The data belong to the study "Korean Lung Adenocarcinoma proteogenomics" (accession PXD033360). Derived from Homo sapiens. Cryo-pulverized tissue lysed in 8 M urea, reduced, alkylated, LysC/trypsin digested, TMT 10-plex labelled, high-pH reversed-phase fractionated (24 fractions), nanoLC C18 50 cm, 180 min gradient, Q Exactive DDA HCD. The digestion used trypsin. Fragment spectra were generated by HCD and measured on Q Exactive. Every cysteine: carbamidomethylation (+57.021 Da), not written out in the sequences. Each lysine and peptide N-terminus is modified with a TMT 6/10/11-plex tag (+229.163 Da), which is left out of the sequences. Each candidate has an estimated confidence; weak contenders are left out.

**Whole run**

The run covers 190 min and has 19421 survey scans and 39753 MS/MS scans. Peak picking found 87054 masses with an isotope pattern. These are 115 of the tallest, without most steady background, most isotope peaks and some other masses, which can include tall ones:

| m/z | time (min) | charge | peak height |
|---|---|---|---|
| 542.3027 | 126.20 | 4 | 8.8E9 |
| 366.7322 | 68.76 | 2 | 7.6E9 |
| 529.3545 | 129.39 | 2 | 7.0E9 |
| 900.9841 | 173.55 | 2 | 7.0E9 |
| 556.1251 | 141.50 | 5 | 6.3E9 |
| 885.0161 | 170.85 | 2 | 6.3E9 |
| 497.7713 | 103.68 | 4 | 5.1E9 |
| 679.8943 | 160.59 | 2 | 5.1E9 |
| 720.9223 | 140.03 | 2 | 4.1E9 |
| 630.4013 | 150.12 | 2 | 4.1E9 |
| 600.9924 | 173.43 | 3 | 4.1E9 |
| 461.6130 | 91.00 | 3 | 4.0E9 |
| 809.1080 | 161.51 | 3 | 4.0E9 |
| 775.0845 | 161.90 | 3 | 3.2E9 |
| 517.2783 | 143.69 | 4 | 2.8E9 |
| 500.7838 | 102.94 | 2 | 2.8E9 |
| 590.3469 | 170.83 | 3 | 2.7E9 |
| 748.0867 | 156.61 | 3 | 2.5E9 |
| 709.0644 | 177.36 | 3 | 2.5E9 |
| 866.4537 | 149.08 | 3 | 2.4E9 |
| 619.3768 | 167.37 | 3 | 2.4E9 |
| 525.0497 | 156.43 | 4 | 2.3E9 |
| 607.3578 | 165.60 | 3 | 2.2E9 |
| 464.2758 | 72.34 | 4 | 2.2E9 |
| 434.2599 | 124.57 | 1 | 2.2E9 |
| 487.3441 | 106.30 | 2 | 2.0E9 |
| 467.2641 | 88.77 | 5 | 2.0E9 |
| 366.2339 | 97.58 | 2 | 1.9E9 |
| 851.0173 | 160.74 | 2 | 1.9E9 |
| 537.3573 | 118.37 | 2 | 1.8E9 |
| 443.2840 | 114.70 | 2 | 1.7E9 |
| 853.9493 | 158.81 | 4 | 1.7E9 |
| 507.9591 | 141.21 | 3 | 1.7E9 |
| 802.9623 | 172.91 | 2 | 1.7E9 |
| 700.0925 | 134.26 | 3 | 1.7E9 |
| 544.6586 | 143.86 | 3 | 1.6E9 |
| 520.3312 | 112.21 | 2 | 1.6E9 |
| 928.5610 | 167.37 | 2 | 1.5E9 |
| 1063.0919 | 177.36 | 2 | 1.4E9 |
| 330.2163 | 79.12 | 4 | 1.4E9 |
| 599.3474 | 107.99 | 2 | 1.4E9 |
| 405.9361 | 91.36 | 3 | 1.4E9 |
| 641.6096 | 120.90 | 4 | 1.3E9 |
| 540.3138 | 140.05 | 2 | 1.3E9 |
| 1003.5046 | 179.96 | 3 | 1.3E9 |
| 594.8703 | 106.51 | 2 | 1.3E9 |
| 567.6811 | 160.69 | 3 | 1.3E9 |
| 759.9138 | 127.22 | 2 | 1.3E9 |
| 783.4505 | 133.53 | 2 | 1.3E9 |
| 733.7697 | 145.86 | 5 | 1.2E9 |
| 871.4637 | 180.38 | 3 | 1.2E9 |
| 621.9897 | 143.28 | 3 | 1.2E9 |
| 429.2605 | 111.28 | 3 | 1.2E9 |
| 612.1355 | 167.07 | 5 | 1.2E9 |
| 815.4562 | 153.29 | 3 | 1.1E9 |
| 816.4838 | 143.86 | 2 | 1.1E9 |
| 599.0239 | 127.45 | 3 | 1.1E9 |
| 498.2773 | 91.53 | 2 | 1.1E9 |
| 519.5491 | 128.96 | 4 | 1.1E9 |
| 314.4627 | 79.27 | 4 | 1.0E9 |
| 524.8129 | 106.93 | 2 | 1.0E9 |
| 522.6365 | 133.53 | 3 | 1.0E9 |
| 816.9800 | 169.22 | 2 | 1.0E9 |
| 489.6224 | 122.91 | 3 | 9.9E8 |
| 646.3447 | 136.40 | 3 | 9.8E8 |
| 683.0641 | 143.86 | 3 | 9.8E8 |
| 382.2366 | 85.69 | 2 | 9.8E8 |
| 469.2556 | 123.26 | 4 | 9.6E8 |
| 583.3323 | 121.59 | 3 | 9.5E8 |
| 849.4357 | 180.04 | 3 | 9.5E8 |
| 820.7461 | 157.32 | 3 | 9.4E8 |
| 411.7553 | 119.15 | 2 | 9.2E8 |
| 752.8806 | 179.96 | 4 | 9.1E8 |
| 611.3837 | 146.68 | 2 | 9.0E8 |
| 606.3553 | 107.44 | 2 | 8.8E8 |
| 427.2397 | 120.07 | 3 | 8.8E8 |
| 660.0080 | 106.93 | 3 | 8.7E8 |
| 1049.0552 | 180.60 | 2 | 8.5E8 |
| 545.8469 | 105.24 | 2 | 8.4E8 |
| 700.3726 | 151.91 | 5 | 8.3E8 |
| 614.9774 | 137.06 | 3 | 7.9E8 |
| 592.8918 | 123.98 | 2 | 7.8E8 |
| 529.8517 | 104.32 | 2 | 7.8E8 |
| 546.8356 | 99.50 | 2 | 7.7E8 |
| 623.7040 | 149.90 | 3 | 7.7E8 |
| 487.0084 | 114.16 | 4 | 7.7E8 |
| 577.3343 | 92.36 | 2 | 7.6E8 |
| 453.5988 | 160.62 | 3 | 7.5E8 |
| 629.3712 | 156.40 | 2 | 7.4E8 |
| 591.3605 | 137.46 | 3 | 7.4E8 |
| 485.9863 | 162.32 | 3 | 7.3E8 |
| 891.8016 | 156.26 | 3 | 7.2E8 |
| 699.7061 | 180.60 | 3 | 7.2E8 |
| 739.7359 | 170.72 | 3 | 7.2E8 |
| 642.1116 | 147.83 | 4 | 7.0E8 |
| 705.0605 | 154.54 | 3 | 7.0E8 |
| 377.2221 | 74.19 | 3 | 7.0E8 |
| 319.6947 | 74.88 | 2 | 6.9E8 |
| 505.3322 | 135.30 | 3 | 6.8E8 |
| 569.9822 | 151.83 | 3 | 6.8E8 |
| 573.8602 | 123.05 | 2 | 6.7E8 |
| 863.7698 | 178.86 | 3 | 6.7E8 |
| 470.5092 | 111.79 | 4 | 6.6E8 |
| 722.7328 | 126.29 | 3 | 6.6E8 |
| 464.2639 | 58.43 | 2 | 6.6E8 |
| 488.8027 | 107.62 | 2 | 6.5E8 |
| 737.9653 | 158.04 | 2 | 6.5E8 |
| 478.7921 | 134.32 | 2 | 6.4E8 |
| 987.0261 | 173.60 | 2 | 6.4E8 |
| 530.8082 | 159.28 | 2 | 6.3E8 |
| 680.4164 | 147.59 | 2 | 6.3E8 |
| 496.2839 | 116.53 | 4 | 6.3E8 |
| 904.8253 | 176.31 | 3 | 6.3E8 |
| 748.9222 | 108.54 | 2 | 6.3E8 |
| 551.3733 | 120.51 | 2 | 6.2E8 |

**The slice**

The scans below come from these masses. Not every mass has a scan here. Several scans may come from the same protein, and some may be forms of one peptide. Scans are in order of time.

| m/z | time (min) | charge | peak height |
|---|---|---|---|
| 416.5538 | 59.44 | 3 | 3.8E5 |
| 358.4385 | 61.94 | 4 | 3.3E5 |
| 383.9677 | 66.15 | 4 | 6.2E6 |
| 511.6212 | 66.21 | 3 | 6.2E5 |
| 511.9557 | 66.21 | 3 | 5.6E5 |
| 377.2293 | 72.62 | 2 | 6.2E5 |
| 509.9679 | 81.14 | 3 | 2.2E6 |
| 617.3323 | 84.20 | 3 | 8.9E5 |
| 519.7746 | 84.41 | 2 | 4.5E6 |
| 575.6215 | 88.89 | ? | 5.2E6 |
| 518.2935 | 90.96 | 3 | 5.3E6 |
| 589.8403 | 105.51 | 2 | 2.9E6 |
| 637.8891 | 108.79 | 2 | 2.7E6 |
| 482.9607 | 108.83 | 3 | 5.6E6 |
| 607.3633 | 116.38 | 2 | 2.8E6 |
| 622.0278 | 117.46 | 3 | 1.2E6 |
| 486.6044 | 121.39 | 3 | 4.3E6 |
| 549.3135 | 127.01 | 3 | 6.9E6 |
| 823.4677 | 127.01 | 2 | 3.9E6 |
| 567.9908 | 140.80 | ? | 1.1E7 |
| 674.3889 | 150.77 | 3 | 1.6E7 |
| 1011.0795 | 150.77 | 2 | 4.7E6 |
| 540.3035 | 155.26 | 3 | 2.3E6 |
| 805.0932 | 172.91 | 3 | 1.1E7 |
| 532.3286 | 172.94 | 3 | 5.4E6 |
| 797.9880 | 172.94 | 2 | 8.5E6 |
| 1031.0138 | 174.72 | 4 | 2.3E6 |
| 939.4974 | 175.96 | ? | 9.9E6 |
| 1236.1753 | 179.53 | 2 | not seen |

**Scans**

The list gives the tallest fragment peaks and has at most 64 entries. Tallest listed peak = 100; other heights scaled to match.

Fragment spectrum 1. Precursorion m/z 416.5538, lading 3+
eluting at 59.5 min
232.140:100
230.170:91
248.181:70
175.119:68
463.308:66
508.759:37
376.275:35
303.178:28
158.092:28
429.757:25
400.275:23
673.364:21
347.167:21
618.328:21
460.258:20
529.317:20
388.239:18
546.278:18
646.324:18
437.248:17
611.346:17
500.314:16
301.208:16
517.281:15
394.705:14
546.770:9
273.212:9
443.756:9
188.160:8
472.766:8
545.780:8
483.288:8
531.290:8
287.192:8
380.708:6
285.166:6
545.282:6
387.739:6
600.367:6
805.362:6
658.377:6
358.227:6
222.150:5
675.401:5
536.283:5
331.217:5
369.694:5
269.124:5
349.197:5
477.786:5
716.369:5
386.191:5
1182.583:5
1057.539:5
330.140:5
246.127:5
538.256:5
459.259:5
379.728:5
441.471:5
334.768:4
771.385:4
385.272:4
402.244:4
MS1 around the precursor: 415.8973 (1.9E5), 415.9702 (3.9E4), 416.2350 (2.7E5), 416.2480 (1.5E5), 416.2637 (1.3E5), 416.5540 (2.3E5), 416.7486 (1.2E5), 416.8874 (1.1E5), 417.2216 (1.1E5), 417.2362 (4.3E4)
Best hit: GRGQCLDGR
Match probability: 99%
Ions assigned: y1-NH3 (158.092) | y1 (175.119) | b2++ (222.150) | whole tag (230.170) | y2 (232.140) | y7+++ (269.124) | b1 (287.192) | y3-NH3 (330.140) | y3 (347.167) | b5-NH3++ (386.191) | b5++ (394.705) | b3-NH3 (483.288) | b3 (500.314) | b7++ (508.759) | b4-NH3 (611.346) | y7 (805.362)

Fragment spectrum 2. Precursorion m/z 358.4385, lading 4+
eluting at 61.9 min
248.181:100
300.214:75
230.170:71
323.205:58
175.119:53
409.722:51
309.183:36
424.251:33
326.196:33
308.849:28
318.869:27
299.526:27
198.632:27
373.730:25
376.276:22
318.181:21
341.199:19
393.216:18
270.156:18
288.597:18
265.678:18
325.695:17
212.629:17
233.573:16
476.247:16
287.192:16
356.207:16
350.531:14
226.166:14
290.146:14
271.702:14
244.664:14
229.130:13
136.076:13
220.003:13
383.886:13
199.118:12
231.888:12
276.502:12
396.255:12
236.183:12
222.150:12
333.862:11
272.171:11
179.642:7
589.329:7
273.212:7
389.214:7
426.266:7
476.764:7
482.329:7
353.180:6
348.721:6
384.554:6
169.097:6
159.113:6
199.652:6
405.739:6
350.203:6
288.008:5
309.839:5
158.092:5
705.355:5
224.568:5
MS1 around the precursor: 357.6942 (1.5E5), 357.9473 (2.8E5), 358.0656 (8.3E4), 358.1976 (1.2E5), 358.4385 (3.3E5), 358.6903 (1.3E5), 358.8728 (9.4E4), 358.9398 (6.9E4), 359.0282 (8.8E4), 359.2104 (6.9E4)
Best hit: GRYPDHSVDR
Match probability: 95%
Ions assigned: immonium Y (136.076) | y1-NH3 (158.092) | y1 (175.119) | b2++ (222.150) | whole tag (230.170) | b1 (287.192) | y2 (290.146) | y3 (389.214) | b5++ (409.722) | b2-NH3 (426.266) | y4 (476.247) | b3-NH3 (589.329)

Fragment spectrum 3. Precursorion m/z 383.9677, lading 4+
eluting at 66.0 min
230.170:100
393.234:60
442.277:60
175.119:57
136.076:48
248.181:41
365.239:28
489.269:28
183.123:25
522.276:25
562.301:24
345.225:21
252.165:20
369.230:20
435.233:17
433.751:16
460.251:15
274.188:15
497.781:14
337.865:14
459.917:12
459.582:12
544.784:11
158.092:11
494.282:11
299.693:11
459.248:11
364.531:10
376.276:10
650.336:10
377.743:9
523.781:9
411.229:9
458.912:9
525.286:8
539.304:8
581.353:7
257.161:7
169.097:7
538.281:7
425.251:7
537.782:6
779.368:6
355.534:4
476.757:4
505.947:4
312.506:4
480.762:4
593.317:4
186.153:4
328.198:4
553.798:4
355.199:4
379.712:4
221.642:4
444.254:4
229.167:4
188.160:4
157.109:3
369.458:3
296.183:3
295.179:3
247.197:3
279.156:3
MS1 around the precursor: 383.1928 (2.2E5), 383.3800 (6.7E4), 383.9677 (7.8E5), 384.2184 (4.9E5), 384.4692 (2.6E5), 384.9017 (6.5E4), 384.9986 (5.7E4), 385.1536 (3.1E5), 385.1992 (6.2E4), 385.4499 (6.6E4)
Best hit: YEQERRPAVR
Match probability: 99%
Ions assigned: immonium Y (136.076) | y1-H2O (157.109) | y1-NH3 (158.092) | int. PA (169.097) | y1 (175.119) | y4++ (221.642) | whole tag (230.170) | y6+++ (252.165) | y2-NH3 (257.161) | y2 (274.188) | y7+++ (295.179) | y5++ (299.693) | y3-NH3 (328.198) | y8+++ (337.865) | y3 (345.225) | b6+++ (364.531) | a1 (365.239) | y6-NH3++ (369.230) | y6++ (377.743) | prec-NH3++++ (379.712) | b1 (393.234) | y4-NH3 (425.251) | y7-NH3++ (433.751) | y4 (442.277) | a2 (494.282) | y8-NH3++ (497.781) | b2 (522.276) | b6-NH3++ (537.782) | b6-NH3++ isotope (538.281) | int. ERRP (539.304) | y9-NH3++ (562.301) | y5-NH3 (581.353) | b3 (650.336)

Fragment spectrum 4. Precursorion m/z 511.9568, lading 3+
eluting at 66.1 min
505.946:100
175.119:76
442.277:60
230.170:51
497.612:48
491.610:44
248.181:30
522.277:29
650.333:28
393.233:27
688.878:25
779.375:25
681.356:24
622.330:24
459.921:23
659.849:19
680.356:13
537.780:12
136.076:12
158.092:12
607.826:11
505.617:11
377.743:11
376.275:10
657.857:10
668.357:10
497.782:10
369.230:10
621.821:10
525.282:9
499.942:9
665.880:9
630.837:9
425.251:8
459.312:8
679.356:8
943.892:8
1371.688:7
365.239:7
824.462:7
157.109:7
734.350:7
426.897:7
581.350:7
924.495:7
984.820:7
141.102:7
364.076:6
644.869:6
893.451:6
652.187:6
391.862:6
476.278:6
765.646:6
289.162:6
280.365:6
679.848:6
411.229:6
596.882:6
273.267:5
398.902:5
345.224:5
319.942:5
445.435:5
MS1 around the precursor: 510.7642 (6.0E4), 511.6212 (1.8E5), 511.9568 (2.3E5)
Best hit: YEQERRPAVR selected as M+1
Match probability: 99%
Ions assigned: immonium Y (136.076) | y1-H2O (157.109) | y1-NH3 (158.092) | y1 (175.119) | whole tag (230.170) | y3 (345.224) | a1 (365.239) | y6-NH3++ (369.230) | y6++ (377.743) | b1 (393.233) | y4-NH3 (425.251) | y4 (442.277) | y8-NH3++ (497.782) | prec-H2O+++ (505.617) | prec-NH3+++ (505.946) | b2 (522.277) | b6-NH3++ (537.780) | y5-NH3 (581.350) | b8-NH3++ (621.821) | b3 (650.333) | b4 (779.375)

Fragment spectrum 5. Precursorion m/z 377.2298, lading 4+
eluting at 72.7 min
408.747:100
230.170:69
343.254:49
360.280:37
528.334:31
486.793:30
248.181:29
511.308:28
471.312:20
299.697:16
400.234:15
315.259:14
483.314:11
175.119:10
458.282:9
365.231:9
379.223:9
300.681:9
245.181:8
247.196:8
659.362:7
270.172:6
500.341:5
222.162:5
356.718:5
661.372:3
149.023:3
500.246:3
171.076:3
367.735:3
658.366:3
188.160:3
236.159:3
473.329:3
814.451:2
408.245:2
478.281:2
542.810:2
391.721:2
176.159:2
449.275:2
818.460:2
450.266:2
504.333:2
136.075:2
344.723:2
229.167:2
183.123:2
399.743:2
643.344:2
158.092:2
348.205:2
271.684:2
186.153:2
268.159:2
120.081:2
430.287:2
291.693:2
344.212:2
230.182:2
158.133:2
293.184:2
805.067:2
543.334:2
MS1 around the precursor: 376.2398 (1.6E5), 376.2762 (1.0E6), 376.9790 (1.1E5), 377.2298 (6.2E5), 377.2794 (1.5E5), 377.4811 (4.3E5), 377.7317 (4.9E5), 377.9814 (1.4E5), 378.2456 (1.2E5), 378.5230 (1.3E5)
Best hit: unassigned

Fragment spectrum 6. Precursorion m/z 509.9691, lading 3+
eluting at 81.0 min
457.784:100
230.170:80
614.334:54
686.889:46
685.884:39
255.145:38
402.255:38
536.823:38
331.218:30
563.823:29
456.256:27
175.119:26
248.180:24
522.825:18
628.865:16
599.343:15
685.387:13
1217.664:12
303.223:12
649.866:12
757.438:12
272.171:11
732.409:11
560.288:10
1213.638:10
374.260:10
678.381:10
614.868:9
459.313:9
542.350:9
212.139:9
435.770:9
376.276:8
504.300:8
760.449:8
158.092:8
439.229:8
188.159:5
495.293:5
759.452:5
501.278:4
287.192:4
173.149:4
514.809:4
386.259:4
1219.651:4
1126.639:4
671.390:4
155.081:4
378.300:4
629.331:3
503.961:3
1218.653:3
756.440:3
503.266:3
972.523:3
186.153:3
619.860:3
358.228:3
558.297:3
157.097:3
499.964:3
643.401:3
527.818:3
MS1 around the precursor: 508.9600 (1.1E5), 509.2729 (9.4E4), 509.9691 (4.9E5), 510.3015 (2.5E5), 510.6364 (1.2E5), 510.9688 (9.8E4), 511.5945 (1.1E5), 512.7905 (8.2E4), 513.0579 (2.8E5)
Best hit: TAPDTKPSPR
Match probability: 99%
Ions assigned: y1-NH3 (158.092) | y1 (175.119) | whole tag (230.170) | y2-NH3 (255.145) | y2 (272.171) | a1 (303.223) | b1 (331.218) | a2 (374.260) | b2 (402.255) | y4-NH3 (439.229) | y4 (456.256) | y6++ (457.784) | int. TK (459.313) | prec-H2O+++ (503.961) | b6-H2O++ (527.818) | b6++ (536.823) | int. KPS (542.350) | y8++ (563.823) | y9++ (599.343) | b4 (614.334) | b8-H2O++ (619.860) | b8++ (628.865) | int. TKPS (643.401) | int. PDTK (671.390) | y8 (1126.639)

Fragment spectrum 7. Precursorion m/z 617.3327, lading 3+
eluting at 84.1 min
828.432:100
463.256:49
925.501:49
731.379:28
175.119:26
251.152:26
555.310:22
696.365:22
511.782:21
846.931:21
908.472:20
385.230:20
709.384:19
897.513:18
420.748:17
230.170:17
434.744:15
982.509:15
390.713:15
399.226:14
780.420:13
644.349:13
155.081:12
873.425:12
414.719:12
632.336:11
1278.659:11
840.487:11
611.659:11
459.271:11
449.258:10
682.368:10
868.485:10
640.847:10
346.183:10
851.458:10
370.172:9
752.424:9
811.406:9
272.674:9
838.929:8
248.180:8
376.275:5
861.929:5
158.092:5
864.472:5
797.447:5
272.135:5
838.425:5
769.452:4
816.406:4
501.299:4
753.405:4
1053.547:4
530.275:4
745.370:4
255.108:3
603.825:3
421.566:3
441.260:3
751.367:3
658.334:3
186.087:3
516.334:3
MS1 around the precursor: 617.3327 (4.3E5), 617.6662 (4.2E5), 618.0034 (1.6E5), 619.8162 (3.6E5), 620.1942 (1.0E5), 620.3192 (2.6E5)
Best hit: DRAPGAAGPPSGQIGNR
Match probability: 99%
Ions assigned: int. PG (155.081) | y1-NH3 (158.092) | y1 (175.119) | int. GQ (186.087) | whole tag (230.170) | b2++ (251.152) | y2-NH3 (272.135) | y3 (346.183) | int. PSGQ (370.172) | b6-NH3++ (390.713) | b6++ (399.226) | y8++ (414.719) | b7++ (434.744) | y4-H2O (441.260) | y4 (459.271) | b8++ (463.256) | b2 (501.299) | b9++ (511.782) | b3-NH3 (555.310) | b11++ (603.825) | prec-NH3+++ (611.659) | b12++ (632.336) | y6 (644.349) | b13++ (696.365) | b5-NH3 (709.384) | y7 (731.379) | y16++ (753.405) | a6 (769.452) | b6-NH3 (780.420) | b6 (797.447) | y8-NH3 (811.406) | y8 (828.432) | a7 (840.487) | b7-NH3 (851.458) | b7 (868.485) | a8 (897.513) | b8-NH3 (908.472) | b8 (925.501) | y10 (982.509) | y11 (1053.547) | y14 (1278.659)

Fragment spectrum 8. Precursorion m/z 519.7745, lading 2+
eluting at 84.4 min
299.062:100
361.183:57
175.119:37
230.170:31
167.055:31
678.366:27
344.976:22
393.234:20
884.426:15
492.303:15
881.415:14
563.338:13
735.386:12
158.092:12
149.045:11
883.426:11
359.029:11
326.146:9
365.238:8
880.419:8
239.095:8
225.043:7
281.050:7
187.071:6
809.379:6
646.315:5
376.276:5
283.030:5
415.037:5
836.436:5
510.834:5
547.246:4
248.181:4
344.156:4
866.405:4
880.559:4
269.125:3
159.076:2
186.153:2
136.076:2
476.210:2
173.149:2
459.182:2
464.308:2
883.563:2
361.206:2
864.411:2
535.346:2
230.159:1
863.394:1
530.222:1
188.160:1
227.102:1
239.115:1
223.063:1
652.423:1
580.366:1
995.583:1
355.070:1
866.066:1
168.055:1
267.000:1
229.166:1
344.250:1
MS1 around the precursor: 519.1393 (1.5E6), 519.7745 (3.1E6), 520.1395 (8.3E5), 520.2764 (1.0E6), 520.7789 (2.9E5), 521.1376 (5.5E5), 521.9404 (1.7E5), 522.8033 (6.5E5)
Best hit: YVADGER
Match probability: 99%
Ions assigned: immonium Y (136.076) | y1-NH3 (158.092) | y1 (175.119) | whole tag (230.170) | y3-NH3 (344.156) | y3 (361.183) | a1 (365.238) | b1 (393.234) | y4-NH3 (459.182) | a2 (464.308) | y4 (476.210) | b2 (492.303) | y5-NH3 (530.222) | a3 (535.346) | y5 (547.246) | b3 (563.338) | y6 (646.315) | b4 (678.366) | b5 (735.386)

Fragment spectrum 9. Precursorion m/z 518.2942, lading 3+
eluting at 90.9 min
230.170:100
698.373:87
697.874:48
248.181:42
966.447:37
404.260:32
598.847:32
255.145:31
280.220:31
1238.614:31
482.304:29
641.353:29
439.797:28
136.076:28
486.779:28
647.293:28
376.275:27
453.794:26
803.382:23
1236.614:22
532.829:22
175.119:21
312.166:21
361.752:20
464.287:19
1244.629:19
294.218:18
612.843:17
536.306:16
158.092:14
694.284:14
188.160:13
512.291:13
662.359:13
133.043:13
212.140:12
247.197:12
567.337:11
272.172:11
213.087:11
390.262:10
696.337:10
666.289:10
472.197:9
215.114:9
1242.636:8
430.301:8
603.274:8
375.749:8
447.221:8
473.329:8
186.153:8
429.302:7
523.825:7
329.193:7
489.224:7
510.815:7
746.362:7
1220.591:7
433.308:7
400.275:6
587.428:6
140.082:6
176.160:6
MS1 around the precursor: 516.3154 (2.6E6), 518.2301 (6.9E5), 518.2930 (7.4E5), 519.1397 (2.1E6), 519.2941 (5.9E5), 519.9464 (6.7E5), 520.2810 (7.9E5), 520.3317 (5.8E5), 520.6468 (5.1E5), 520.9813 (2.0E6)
Best hit: KYGVGTCGPR
Match probability: 99%
Ions assigned: immonium C(cam) (133.043) | immonium Y (136.076) | y1-NH3 (158.092) | y1 (175.119) | whole tag (230.170) | y2-NH3 (255.145) | y2 (272.172) | b1++ (294.218) | y3-NH3 (312.166) | y3 (329.193) | b2++ (375.749) | b3++ (404.260) | b4++ (453.794) | y4-NH3 (472.197) | b5++ (482.304) | y4 (489.224) | prec-H2O+++ (512.291) | b6-H2O++ (523.825) | b6++ (532.829) | b1 (587.428) | b7++ (612.843) | b8++ (641.353) | y6 (647.293) | y7 (746.362) | y8 (803.382) | y9 (966.447)

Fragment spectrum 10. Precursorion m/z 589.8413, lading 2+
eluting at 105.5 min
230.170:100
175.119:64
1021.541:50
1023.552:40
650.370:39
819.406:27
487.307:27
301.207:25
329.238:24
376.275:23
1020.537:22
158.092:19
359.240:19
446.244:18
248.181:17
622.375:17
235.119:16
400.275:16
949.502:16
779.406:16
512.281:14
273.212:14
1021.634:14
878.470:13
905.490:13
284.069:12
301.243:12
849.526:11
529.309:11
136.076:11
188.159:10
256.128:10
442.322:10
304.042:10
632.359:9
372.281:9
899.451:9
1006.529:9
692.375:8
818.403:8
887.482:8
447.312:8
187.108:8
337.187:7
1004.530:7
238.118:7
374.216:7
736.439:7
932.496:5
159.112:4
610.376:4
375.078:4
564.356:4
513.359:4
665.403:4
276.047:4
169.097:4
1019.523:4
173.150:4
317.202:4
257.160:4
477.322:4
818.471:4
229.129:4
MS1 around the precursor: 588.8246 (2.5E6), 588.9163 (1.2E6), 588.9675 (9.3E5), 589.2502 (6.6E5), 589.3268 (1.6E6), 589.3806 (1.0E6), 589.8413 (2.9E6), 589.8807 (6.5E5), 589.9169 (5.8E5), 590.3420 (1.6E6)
Best hit: AVSYPASVR
Match probability: 99%
Ions assigned: immonium Y (136.076) | y1-NH3 (158.092) | y1 (175.119) | whole tag (230.170) | int. PAS-H2O (238.118) | int. PAS (256.128) | y2-NH3 (257.160) | a1 (273.212) | b1 (301.207) | a2 (372.281) | b2 (400.275) | b3 (487.307) | y5-NH3 (512.281) | y5 (529.309) | a4 (622.375) | b4-H2O (632.359) | b4 (650.370) | y6 (692.375) | y7 (779.406) | y8 (878.470) | b7-H2O (887.482) | b7 (905.490)
Likely also present: VLATSTK, 2+, precursor 589.38. Ions: y1 (376.275) | b2 (442.322) | y2 (477.322) | b3 (513.359) | y3 (564.356) | y4 (665.403) | y5 (736.439) | y6 (849.526)

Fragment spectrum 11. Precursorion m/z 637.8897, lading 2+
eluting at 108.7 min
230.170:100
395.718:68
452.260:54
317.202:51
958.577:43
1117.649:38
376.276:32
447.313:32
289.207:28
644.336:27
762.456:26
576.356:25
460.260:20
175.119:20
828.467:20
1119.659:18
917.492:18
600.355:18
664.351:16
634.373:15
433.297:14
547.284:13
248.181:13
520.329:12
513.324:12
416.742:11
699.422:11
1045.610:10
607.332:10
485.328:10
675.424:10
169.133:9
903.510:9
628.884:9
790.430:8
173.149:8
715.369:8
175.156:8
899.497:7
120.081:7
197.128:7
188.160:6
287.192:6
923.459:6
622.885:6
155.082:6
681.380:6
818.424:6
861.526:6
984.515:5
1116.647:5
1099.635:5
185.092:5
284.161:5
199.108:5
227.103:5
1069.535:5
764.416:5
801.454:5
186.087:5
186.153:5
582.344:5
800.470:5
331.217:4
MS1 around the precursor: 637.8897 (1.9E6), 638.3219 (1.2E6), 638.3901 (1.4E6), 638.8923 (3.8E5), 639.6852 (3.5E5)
Best hit: SPVSVEAK
Match probability: 99%
Ions assigned: whole tag (230.170) | int. PVS (284.161) | a1 (289.207) | b1 (317.202) | y1 (376.276) | y2 (447.313) | a3 (485.328) | b3 (513.324) | y3 (576.356) | b4-H2O (582.344) | b4 (600.355) | prec-H2O++ (628.884) | y4 (675.424) | b5 (699.422) | y5 (762.456) | a6 (800.470) | b6 (828.467) | y6 (861.526) | b7 (899.497) | y7 (958.577)

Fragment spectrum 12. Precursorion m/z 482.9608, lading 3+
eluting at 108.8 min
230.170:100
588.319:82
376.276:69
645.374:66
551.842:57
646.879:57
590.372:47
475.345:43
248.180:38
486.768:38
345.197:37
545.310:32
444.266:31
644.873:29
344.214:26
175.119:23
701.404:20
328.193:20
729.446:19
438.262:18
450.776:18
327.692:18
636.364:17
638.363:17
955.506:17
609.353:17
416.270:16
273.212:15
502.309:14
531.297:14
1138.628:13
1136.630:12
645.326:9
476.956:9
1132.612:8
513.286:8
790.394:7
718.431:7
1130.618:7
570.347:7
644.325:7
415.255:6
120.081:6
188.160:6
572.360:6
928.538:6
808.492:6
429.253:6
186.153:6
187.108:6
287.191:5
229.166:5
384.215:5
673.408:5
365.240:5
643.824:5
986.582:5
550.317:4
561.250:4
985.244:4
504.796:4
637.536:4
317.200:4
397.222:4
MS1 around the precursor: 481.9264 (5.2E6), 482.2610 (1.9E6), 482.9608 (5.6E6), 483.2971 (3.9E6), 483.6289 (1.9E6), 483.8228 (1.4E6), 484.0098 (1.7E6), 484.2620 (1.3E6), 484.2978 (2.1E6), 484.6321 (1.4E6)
Best hit: DVSGLRDVK
Match probability: 99%
Ions assigned: int. VS (187.108) | whole tag (230.170) | a1 (317.200) | b1 (345.197) | y1 (376.276) | a2 (416.270) | b6++ (429.253) | b2 (444.266) | y2 (475.345) | prec-H2O+++ (476.956) | b7++ (486.768) | y7++ (502.309) | b3-H2O (513.286) | b3 (531.297) | y8++ (551.842) | y3-H2O (572.360) | b4 (588.319) | y3 (590.372) | a5 (673.408) | b5 (701.404) | y4-NH3 (729.446) | b7-NH3 (955.506) | y7-NH3 (986.582)

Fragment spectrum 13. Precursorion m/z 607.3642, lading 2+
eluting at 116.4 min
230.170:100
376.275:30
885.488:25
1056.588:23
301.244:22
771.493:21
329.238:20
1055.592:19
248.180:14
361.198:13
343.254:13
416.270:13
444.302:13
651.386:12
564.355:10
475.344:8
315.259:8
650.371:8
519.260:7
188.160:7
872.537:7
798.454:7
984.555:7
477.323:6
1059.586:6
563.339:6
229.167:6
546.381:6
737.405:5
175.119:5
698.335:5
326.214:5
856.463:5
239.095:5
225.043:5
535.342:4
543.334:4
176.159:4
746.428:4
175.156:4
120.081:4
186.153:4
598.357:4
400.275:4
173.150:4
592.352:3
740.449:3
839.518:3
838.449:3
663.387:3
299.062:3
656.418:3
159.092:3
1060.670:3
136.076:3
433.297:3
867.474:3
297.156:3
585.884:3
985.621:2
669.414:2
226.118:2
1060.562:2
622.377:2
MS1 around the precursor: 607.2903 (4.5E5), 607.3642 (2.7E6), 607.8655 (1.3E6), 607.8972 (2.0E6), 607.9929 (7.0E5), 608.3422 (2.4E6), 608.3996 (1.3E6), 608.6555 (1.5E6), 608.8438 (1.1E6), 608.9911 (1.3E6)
Best hit: VSFSSTK
Match probability: 99%
Ions assigned: immonium F (120.081) | whole tag (230.170) | a1 (301.244) | b1 (329.238) | y1 (376.275) | b2 (416.270) | y2 (477.323) | a3 (535.342) | b3 (563.339) | y3 (564.355) | prec-H2O++ (598.357) | a4 (622.377) | b4 (650.371) | y4 (651.386) | b5 (737.405) | y5 (798.454) | b6 (838.449) | y6-H2O (867.474) | y6 (885.488)
Likely also present: LTPQAVK, 2+, precursor 607.90. Ions: b2 (444.302) | y2 (475.344) | y3 (546.381) | b4 (669.414) | b5 (740.449) | y5 (771.493) | b6 (839.518) | y6 (872.537)

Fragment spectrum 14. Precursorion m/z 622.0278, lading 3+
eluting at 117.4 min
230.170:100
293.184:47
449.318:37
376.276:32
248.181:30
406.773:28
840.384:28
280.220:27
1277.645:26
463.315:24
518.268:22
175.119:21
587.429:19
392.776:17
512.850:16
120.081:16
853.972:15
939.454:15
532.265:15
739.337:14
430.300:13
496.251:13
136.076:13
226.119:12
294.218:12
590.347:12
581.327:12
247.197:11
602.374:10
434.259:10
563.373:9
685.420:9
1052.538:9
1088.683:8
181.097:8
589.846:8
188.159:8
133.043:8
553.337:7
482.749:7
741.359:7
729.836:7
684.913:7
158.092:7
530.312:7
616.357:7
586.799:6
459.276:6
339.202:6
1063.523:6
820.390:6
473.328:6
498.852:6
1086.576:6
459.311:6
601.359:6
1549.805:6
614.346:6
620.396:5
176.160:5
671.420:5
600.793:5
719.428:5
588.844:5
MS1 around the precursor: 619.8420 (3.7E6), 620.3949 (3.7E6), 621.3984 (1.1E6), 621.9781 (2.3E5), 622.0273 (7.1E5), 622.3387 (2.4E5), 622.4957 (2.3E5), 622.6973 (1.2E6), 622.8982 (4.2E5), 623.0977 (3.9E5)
Best hit: KPQLVTGGESFSR
Match probability: 99%
Ions assigned: immonium F (120.081) | y1-NH3 (158.092) | y1 (175.119) | whole tag (230.170) | b1++ (294.218) | int. PQL (339.202) | b3++ (406.773) | b4++ (463.315) | y4 (496.251) | b5++ (512.850) | b6++ (563.373) | b1 (587.429) | prec-NH3+++ (616.357) | b8++ (620.396) | b9++ (684.913) | b9++ isotope (685.420) | b10-H2O++ (719.428) | y7 (739.337) | y8 (840.384) | y9 (939.454) | y10 (1052.538) | y12 (1277.645)

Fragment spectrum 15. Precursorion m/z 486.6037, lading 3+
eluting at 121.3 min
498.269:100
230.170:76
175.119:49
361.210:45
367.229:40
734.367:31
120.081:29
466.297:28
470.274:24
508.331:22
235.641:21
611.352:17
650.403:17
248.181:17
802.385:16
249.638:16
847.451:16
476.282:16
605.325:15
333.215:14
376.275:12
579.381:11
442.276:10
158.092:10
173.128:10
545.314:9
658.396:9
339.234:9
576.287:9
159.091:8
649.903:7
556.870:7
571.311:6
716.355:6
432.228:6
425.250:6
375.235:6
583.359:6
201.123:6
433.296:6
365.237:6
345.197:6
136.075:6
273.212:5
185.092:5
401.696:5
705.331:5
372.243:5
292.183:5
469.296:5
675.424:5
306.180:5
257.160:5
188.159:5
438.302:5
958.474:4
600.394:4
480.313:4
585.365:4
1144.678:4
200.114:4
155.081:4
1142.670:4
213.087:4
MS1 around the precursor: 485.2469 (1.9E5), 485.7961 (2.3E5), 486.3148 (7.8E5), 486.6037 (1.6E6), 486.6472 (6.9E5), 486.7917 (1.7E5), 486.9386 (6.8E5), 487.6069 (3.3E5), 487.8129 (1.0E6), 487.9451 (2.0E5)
Best hit: MHLLEETTVR
Match probability: 99%
Ions assigned: y1-NH3 (158.092) | int. TV-CO (173.128) | y1 (175.119) | int. TV (201.123) | whole tag (230.170) | b2++ (249.638) | y2-NH3 (257.160) | b3++ (306.180) | a1 (333.215) | b1 (361.210) | y3 (375.235) | a2 (470.274) | y4 (476.282) | b2 (498.269) | a3 (583.359) | y5 (605.325) | b3 (611.352) | y6-H2O (716.355) | y6 (734.367) | y7 (847.451)

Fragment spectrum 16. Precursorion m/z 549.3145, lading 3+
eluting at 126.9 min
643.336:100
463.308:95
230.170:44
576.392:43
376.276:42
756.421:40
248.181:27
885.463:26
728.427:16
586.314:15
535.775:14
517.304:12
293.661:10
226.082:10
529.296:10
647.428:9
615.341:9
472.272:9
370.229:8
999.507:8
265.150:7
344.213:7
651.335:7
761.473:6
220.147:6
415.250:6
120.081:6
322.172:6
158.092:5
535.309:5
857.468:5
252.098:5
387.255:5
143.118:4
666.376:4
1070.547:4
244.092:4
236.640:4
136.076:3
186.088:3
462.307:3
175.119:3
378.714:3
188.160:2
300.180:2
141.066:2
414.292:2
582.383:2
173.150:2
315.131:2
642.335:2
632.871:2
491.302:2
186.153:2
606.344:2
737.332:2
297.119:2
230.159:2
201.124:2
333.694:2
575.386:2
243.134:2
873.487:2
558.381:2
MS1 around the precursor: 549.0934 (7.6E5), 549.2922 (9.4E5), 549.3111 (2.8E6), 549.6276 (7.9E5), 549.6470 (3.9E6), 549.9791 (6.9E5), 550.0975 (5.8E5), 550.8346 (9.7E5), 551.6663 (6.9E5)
Best hit: NAGGGGLENALSK
Match probability: 99%
Ions assigned: int. NA-CO (158.092) | int. NA (186.088) | int. LS (201.124) | int. EN-H2O (226.082) | whole tag (230.170) | int. LE (243.134) | int. EN (244.092) | int. ENA-H2O (297.119) | int. ENA (315.131) | b1 (344.213) | y1 (376.276) | a2 (387.255) | b2 (415.250) | y2 (463.308) | b3 (472.272) | b4 (529.296) | y3-H2O (558.381) | y3 (576.392) | b5 (586.314) | a6 (615.341) | b6 (643.336) | y4 (647.428) | a7 (728.427) | b7 (756.421) | y5 (761.473) | a8 (857.468) | y6-NH3 (873.487) | b8 (885.463) | b9 (999.507) | b10 (1070.547)

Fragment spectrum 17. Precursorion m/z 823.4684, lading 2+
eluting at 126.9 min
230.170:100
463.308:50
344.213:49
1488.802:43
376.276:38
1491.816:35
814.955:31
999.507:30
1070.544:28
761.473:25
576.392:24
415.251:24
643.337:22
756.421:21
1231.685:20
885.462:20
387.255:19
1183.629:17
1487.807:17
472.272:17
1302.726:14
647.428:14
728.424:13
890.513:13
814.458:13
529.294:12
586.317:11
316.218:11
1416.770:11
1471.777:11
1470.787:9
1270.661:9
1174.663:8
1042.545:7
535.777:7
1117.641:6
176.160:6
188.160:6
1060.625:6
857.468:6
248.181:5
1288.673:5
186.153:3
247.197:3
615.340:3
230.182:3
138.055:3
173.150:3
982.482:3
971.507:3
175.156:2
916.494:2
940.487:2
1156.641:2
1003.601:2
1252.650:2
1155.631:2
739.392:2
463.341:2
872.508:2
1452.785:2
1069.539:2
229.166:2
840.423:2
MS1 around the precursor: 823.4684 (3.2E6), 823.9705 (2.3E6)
Same neutral mass as scan 16, at another charge and at about the same time. The peaks in common include that scan's b8, b9, b10, y1, y2, y3, y4 and y5.
Best hit: NAGGGGLENALSK
Match probability: 99%
Ions assigned: whole tag (230.170) | a1 (316.218) | b1 (344.213) | y1 (376.276) | a2 (387.255) | b2 (415.251) | y2 (463.308) | b3 (472.272) | b4 (529.294) | y3 (576.392) | b5 (586.317) | a6 (615.340) | b6 (643.337) | y4 (647.428) | a7 (728.424) | b7-NH3 (739.392) | b7 (756.421) | y5 (761.473) | prec-H2O++ (814.458) | prec-NH3++ (814.955) | a8 (857.468) | y6-H2O (872.508) | b8 (885.462) | y6 (890.513) | a9 (971.507) | b9-NH3 (982.482) | b9 (999.507) | y7 (1003.601) | a10 (1042.545) | y8 (1060.625) | b10 (1070.544) | y9 (1117.641) | a11 (1155.631) | a11 isotope (1156.641) | y10 (1174.663) | b11 (1183.629) | y11 (1231.685) | b12-H2O (1252.650) | b12 (1270.661) | y12 (1302.726)

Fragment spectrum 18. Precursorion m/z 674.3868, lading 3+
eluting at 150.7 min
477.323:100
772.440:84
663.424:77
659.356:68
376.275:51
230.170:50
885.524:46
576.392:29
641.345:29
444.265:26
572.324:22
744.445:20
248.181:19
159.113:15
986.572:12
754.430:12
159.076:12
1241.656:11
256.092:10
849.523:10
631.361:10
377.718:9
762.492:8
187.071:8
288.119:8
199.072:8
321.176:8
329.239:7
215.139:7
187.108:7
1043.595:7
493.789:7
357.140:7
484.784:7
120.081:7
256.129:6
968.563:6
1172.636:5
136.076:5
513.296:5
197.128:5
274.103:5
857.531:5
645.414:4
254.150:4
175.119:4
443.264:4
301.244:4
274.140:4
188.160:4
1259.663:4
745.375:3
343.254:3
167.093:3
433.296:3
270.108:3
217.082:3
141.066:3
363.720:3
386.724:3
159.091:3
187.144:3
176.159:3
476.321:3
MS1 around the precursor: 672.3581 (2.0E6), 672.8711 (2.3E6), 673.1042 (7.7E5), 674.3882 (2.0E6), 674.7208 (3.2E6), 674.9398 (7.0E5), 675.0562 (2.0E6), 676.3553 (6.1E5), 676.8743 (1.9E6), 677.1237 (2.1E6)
Best hit: VDQSILTGESVSVTK
Match probability: 99%
Ions assigned: int. TG-H2O (141.066) | int. TG (159.076) | int. SV-CO (159.113) | int. GE (187.071) | int. SV (187.108) | int. LT-CO (187.144) | int. LT-H2O (197.128) | int. ES-H2O (199.072) | int. LT (215.139) | int. ES (217.082) | whole tag (230.170) | int. GES-H2O (256.092) | int. SVS-H2O (256.129) | int. TGE-H2O (270.108) | int. GES (274.103) | int. SVS (274.140) | int. TGE (288.119) | a1 (301.244) | b1 (329.239) | y1 (376.275) | b2 (444.265) | y2 (477.323) | b3 (572.324) | y3 (576.392) | a4 (631.361) | b4-H2O (641.345) | y4-H2O (645.414) | b4 (659.356) | y4 (663.424) | a5 (744.445) | b5-H2O (754.430) | y5 (762.492) | b5 (772.440) | y6 (849.523) | a6 (857.531) | b6 (885.524) | b7-H2O (968.563) | b7 (986.572) | b8 (1043.595) | b9 (1172.636) | b10-H2O (1241.656) | b10 (1259.663)

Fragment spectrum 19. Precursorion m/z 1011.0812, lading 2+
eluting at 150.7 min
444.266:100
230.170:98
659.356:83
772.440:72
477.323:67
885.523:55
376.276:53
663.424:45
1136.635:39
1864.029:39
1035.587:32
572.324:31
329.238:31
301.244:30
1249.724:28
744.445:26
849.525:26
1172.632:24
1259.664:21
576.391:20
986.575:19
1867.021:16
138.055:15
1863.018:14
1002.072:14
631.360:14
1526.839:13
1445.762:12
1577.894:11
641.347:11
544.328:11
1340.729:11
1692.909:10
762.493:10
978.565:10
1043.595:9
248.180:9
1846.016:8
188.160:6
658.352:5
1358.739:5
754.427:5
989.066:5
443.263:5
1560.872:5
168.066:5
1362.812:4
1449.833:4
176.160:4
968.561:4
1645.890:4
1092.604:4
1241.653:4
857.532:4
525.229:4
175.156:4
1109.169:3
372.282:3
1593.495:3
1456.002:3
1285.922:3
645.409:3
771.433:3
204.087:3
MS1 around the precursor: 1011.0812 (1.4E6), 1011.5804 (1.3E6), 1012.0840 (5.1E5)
The same neutral mass as scan 18, at another charge and at about the same time. Shared peaks include scan 18's b9, b10, y1, y2, y3, y4, y5 and y6.
Best hit: VDQSILTGESVSVTK
Match probability: 99%
Ions assigned: whole tag (230.170) | a1 (301.244) | b1 (329.238) | y1 (376.276) | b2 (444.266) | y2 (477.323) | a3 (544.328) | b3 (572.324) | y3 (576.391) | a4 (631.360) | b4-H2O (641.347) | y4-H2O (645.409) | b4 (659.356) | y4 (663.424) | a5 (744.445) | b5-H2O (754.427) | y5 (762.493) | b5 (772.440) | y6 (849.525) | a6 (857.532) | b6 (885.523) | b7-H2O (968.561) | y7 (978.565) | b7 (986.575) | prec-H2O++ (1002.072) | y8 (1035.587) | b8 (1043.595) | y9 (1136.635) | b9 (1172.632) | b10-H2O (1241.653) | y10 (1249.724) | b10 (1259.664) | b11-H2O (1340.729) | b11 (1358.739) | y11 (1362.812) | b12 (1445.762) | y12 (1449.833) | b13-H2O (1526.839) | y13-NH3 (1560.872) | y13 (1577.894) | b14 (1645.890) | y14 (1692.909)

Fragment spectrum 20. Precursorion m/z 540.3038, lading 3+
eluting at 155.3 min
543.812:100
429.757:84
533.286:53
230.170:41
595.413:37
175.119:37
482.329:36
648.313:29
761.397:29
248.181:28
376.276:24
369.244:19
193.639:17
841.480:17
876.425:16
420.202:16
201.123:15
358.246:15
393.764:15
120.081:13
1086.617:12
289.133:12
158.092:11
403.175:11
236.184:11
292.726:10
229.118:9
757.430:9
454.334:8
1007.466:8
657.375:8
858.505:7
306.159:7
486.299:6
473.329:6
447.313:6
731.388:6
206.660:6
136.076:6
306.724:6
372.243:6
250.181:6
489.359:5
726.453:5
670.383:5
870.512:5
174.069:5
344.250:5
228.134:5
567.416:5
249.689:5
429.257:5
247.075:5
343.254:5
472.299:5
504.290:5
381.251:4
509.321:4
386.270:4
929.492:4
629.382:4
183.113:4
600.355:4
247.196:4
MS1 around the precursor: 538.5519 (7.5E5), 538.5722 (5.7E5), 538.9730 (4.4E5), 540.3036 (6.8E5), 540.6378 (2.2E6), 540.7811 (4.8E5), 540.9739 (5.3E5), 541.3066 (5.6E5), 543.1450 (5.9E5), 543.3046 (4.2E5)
Best hit: RLLMDLDINMR
Match probability: 99%
Ions assigned: y1-NH3 (158.092) | y1 (175.119) | b1++ (193.639) | int. DL-CO (201.123) | int. IN (228.134) | int. DL (229.118) | whole tag (230.170) | int. MD (247.075) | b2++ (250.181) | y2-NH3 (289.133) | y2 (306.159) | b3++ (306.724) | b4++ (372.243) | b1 (386.270) | y3-NH3 (403.175) | y3 (420.202) | b5++ (429.757) | b2-NH3 (482.329) | b6++ (486.299) | y4 (533.286) | b7++ (543.812) | b3-NH3 (595.413) | b8++ (600.355) | y5 (648.313) | b9++ (657.375) | b4-NH3 (726.453) | y6 (761.397) | b5-NH3 (841.480) | b5 (858.505) | y7 (876.425) | y8 (1007.466) | b7 (1086.617)

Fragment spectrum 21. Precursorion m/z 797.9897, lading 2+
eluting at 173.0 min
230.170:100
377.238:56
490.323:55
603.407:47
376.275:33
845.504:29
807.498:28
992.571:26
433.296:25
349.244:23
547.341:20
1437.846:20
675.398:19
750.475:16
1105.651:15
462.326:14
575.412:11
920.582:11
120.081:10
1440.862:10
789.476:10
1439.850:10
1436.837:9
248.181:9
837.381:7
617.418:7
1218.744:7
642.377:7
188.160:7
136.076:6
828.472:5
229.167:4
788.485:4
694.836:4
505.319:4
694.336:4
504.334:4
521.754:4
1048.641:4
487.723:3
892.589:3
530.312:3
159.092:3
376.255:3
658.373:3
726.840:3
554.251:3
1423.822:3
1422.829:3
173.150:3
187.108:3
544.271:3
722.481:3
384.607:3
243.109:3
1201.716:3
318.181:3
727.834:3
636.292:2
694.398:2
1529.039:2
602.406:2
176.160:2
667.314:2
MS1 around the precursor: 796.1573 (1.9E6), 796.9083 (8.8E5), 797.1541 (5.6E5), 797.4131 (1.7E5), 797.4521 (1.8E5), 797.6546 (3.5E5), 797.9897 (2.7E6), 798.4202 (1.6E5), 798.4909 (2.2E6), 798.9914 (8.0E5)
Best hit: FLLFGLQNGK
Match probability: 99%
Ions assigned: immonium F (120.081) | whole tag (230.170) | int. QN (243.109) | int. LFG (318.181) | a1 (349.244) | y1 (376.275) | b1 (377.238) | y2 (433.296) | a2 (462.326) | b2 (490.323) | y3-NH3 (530.312) | y3 (547.341) | a3 (575.412) | b3 (603.407) | y4-NH3 (658.373) | y4 (675.398) | a4 (722.481) | b4 (750.475) | y5 (788.485) | prec-NH3++ (789.476) | b5 (807.498) | y6-NH3 (828.472) | y6 (845.504) | a6 (892.589) | b6 (920.582) | y7 (992.571) | b7 (1048.641) | y8 (1105.651) | y9 (1218.744)

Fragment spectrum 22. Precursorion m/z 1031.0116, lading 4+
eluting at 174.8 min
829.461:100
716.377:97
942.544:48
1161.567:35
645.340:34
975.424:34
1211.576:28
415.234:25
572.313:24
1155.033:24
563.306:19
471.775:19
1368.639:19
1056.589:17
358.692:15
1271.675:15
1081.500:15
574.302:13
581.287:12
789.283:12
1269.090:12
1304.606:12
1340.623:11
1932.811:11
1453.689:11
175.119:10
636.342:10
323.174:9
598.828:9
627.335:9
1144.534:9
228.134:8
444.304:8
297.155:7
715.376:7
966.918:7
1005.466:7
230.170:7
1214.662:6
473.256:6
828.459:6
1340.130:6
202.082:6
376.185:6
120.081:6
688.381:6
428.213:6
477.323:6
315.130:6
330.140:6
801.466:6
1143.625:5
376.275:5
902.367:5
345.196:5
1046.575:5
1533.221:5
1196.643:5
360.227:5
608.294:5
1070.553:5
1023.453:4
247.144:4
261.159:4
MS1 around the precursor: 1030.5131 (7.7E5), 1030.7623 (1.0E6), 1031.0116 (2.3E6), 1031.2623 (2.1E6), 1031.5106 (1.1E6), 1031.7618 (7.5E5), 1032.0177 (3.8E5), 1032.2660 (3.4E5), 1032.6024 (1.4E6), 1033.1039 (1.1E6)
Best hit: DQTAALLNSAGLGAADLFVLPANCGSSDGCEELERLR selected as M+1
Match probability: 99%
Ions assigned: immonium F (120.081) | y1 (175.119) | int. NS (202.082) | int. LN (228.134) | whole tag (230.170) | int. FV (247.144) | int. LF (261.159) | int. GAAD (315.130) | int. NSAG (330.140) | b1 (345.196) | int. LFV (360.227) | int. DLF (376.185) | y3 (444.304) | b2 (473.256) | b3 (574.302) | y9++ (581.287) | b4-H2O (627.335) | b4 (645.340) | a5 (688.381) | b5 (716.377) | a6 (801.466) | b6 (829.461) | b7 (942.544) | y17-NH3++ (966.918) | y17++ (975.424) | y18-NH3++ (1023.453) | b8 (1056.589) | y19++ (1081.500) | b9 (1143.625) | y9-NH3 (1144.534) | y20++ (1155.033) | y9 (1161.567) | b10-H2O (1196.643) | y21++ (1211.576) | b10 (1214.662) | y22++ (1269.090) | b11 (1271.675) | y23++ (1304.606) | y24++ (1340.130) | y24++ isotope (1340.623) | y25++ (1368.639) | y27++ (1453.689) | y17-NH3 (1932.811)

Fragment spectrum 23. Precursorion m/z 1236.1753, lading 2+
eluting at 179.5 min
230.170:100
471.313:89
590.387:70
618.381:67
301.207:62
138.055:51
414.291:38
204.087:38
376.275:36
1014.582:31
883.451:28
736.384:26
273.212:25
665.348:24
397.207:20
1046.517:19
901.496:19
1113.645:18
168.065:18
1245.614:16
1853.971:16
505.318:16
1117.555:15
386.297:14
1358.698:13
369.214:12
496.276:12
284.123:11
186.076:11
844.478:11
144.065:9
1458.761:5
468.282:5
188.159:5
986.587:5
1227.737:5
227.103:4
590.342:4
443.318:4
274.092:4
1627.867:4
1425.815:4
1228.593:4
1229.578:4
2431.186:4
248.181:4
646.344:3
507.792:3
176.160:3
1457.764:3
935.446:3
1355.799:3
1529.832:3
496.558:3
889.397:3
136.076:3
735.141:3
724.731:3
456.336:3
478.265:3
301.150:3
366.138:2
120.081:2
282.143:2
Best hit: ALGFPEGLVIQAYFACEK
Match probability: 99%
Ions assigned: immonium F (120.081) | immonium Y (136.076) | int. PE (227.103) | whole tag (230.170) | a1 (273.212) | int. PEG (284.123) | b1 (301.207) | y1 (376.275) | a2 (386.297) | int. PEGL (397.207) | b2 (414.291) | a3 (443.318) | b3 (471.313) | int. PEGLV (496.276) | y2 (505.318) | a4 (590.387) | b4 (618.381) | y3 (665.348) | y4 (736.384) | b6 (844.478) | y5 (883.451) | b7 (901.496) | a8 (986.587) | b8 (1014.582) | y6 (1046.517) | b9 (1113.645) | y7 (1117.555) | y8-NH3 (1228.593) | y8 (1245.614) | y9 (1358.698) | y10 (1457.764) | y10 isotope (1458.761) | y12 (1627.867) | y14 (1853.971)

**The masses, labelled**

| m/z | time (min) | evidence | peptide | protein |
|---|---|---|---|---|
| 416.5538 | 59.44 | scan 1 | GRGQCLDGR | TNXB |
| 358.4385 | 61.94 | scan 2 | GRYPDHSVDR | SAFB |
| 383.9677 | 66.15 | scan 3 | YEQERRPAVR | SAFB |
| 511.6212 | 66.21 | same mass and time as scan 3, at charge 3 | YEQERRPAVR | SAFB |
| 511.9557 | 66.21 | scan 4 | YEQERRPAVR selected as M+1 | SAFB |
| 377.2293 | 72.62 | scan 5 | unlabelled | - |
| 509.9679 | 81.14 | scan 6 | TAPDTKPSPR | TNXB |
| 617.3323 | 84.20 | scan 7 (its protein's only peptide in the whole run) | DRAPGAAGPPSGQIGNR | FAM219B (rests on one peptide) |
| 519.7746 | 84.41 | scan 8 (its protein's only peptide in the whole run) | YVADGER | EPM2AIP1 (rests on one peptide) |
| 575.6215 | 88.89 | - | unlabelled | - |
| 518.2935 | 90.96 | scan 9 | KYGVGTCGPR | SPTLC1 |
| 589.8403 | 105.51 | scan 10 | AVSYPASVR | TNXB |
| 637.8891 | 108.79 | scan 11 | SPVSVEAK | TNXB |
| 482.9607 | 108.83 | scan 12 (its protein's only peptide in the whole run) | DVSGLRDVK | GTPBP4 (rests on one peptide) |
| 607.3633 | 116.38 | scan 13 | VSFSSTK | AHNAK2 |
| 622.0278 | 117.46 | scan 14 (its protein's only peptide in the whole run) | KPQLVTGGESFSR | ABHD3 (rests on one peptide) |
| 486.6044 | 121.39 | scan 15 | MHLLEETTVR | TNXB |
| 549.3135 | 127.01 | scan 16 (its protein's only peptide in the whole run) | NAGGGGLENALSK | IRGQ (rests on one peptide) |
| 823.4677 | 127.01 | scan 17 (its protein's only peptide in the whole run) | NAGGGGLENALSK | IRGQ (rests on one peptide) |
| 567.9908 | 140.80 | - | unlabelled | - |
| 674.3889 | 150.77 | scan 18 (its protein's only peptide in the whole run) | VDQSILTGESVSVTK | ATP2A3 (rests on one peptide) |
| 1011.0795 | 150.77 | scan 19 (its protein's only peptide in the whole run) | VDQSILTGESVSVTK | ATP2A3 (rests on one peptide) |
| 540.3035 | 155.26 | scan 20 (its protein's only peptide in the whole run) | RLLMDLDINMR | MAP2K3 (rests on one peptide) |
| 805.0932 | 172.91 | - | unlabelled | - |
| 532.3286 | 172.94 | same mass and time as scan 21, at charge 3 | FLLFGLQNGK | TNXB |
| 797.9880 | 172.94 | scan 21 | FLLFGLQNGK | TNXB |
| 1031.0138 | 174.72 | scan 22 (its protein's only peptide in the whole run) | DQTAALLNSAGLGAADLFVLPANCGSSDGCEELERLR selected as M+1 | IRGQ (rests on one peptide) |
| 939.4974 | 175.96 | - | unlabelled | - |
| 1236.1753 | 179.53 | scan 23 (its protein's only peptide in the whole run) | ALGFPEGLVIQAYFACEK | RAD23B (rests on one peptide) |

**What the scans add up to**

- Scans 1, 6, 10, 11, 15 and 21: 6 peptides of Tenascin-X (TNXB, P22105). These scans cover residues 565-573, 757-766, 915-923, 1655-1662, 3328-3337 and 3348-3357 of its 4244 residues.
- Scans 2, 3 and 4: 2 peptides of Scaffold attachment factor B1 (SAFB, Q15424). These scans cover residues 702-711 and 755-764 of its 915 residues.
- Scans 16, 17 and 22: 2 peptides of Immunity-related GTPase family Q protein (IRGQ, Q8WZA9). These scans cover residues 129-165 and 356-368 of its 623 residues.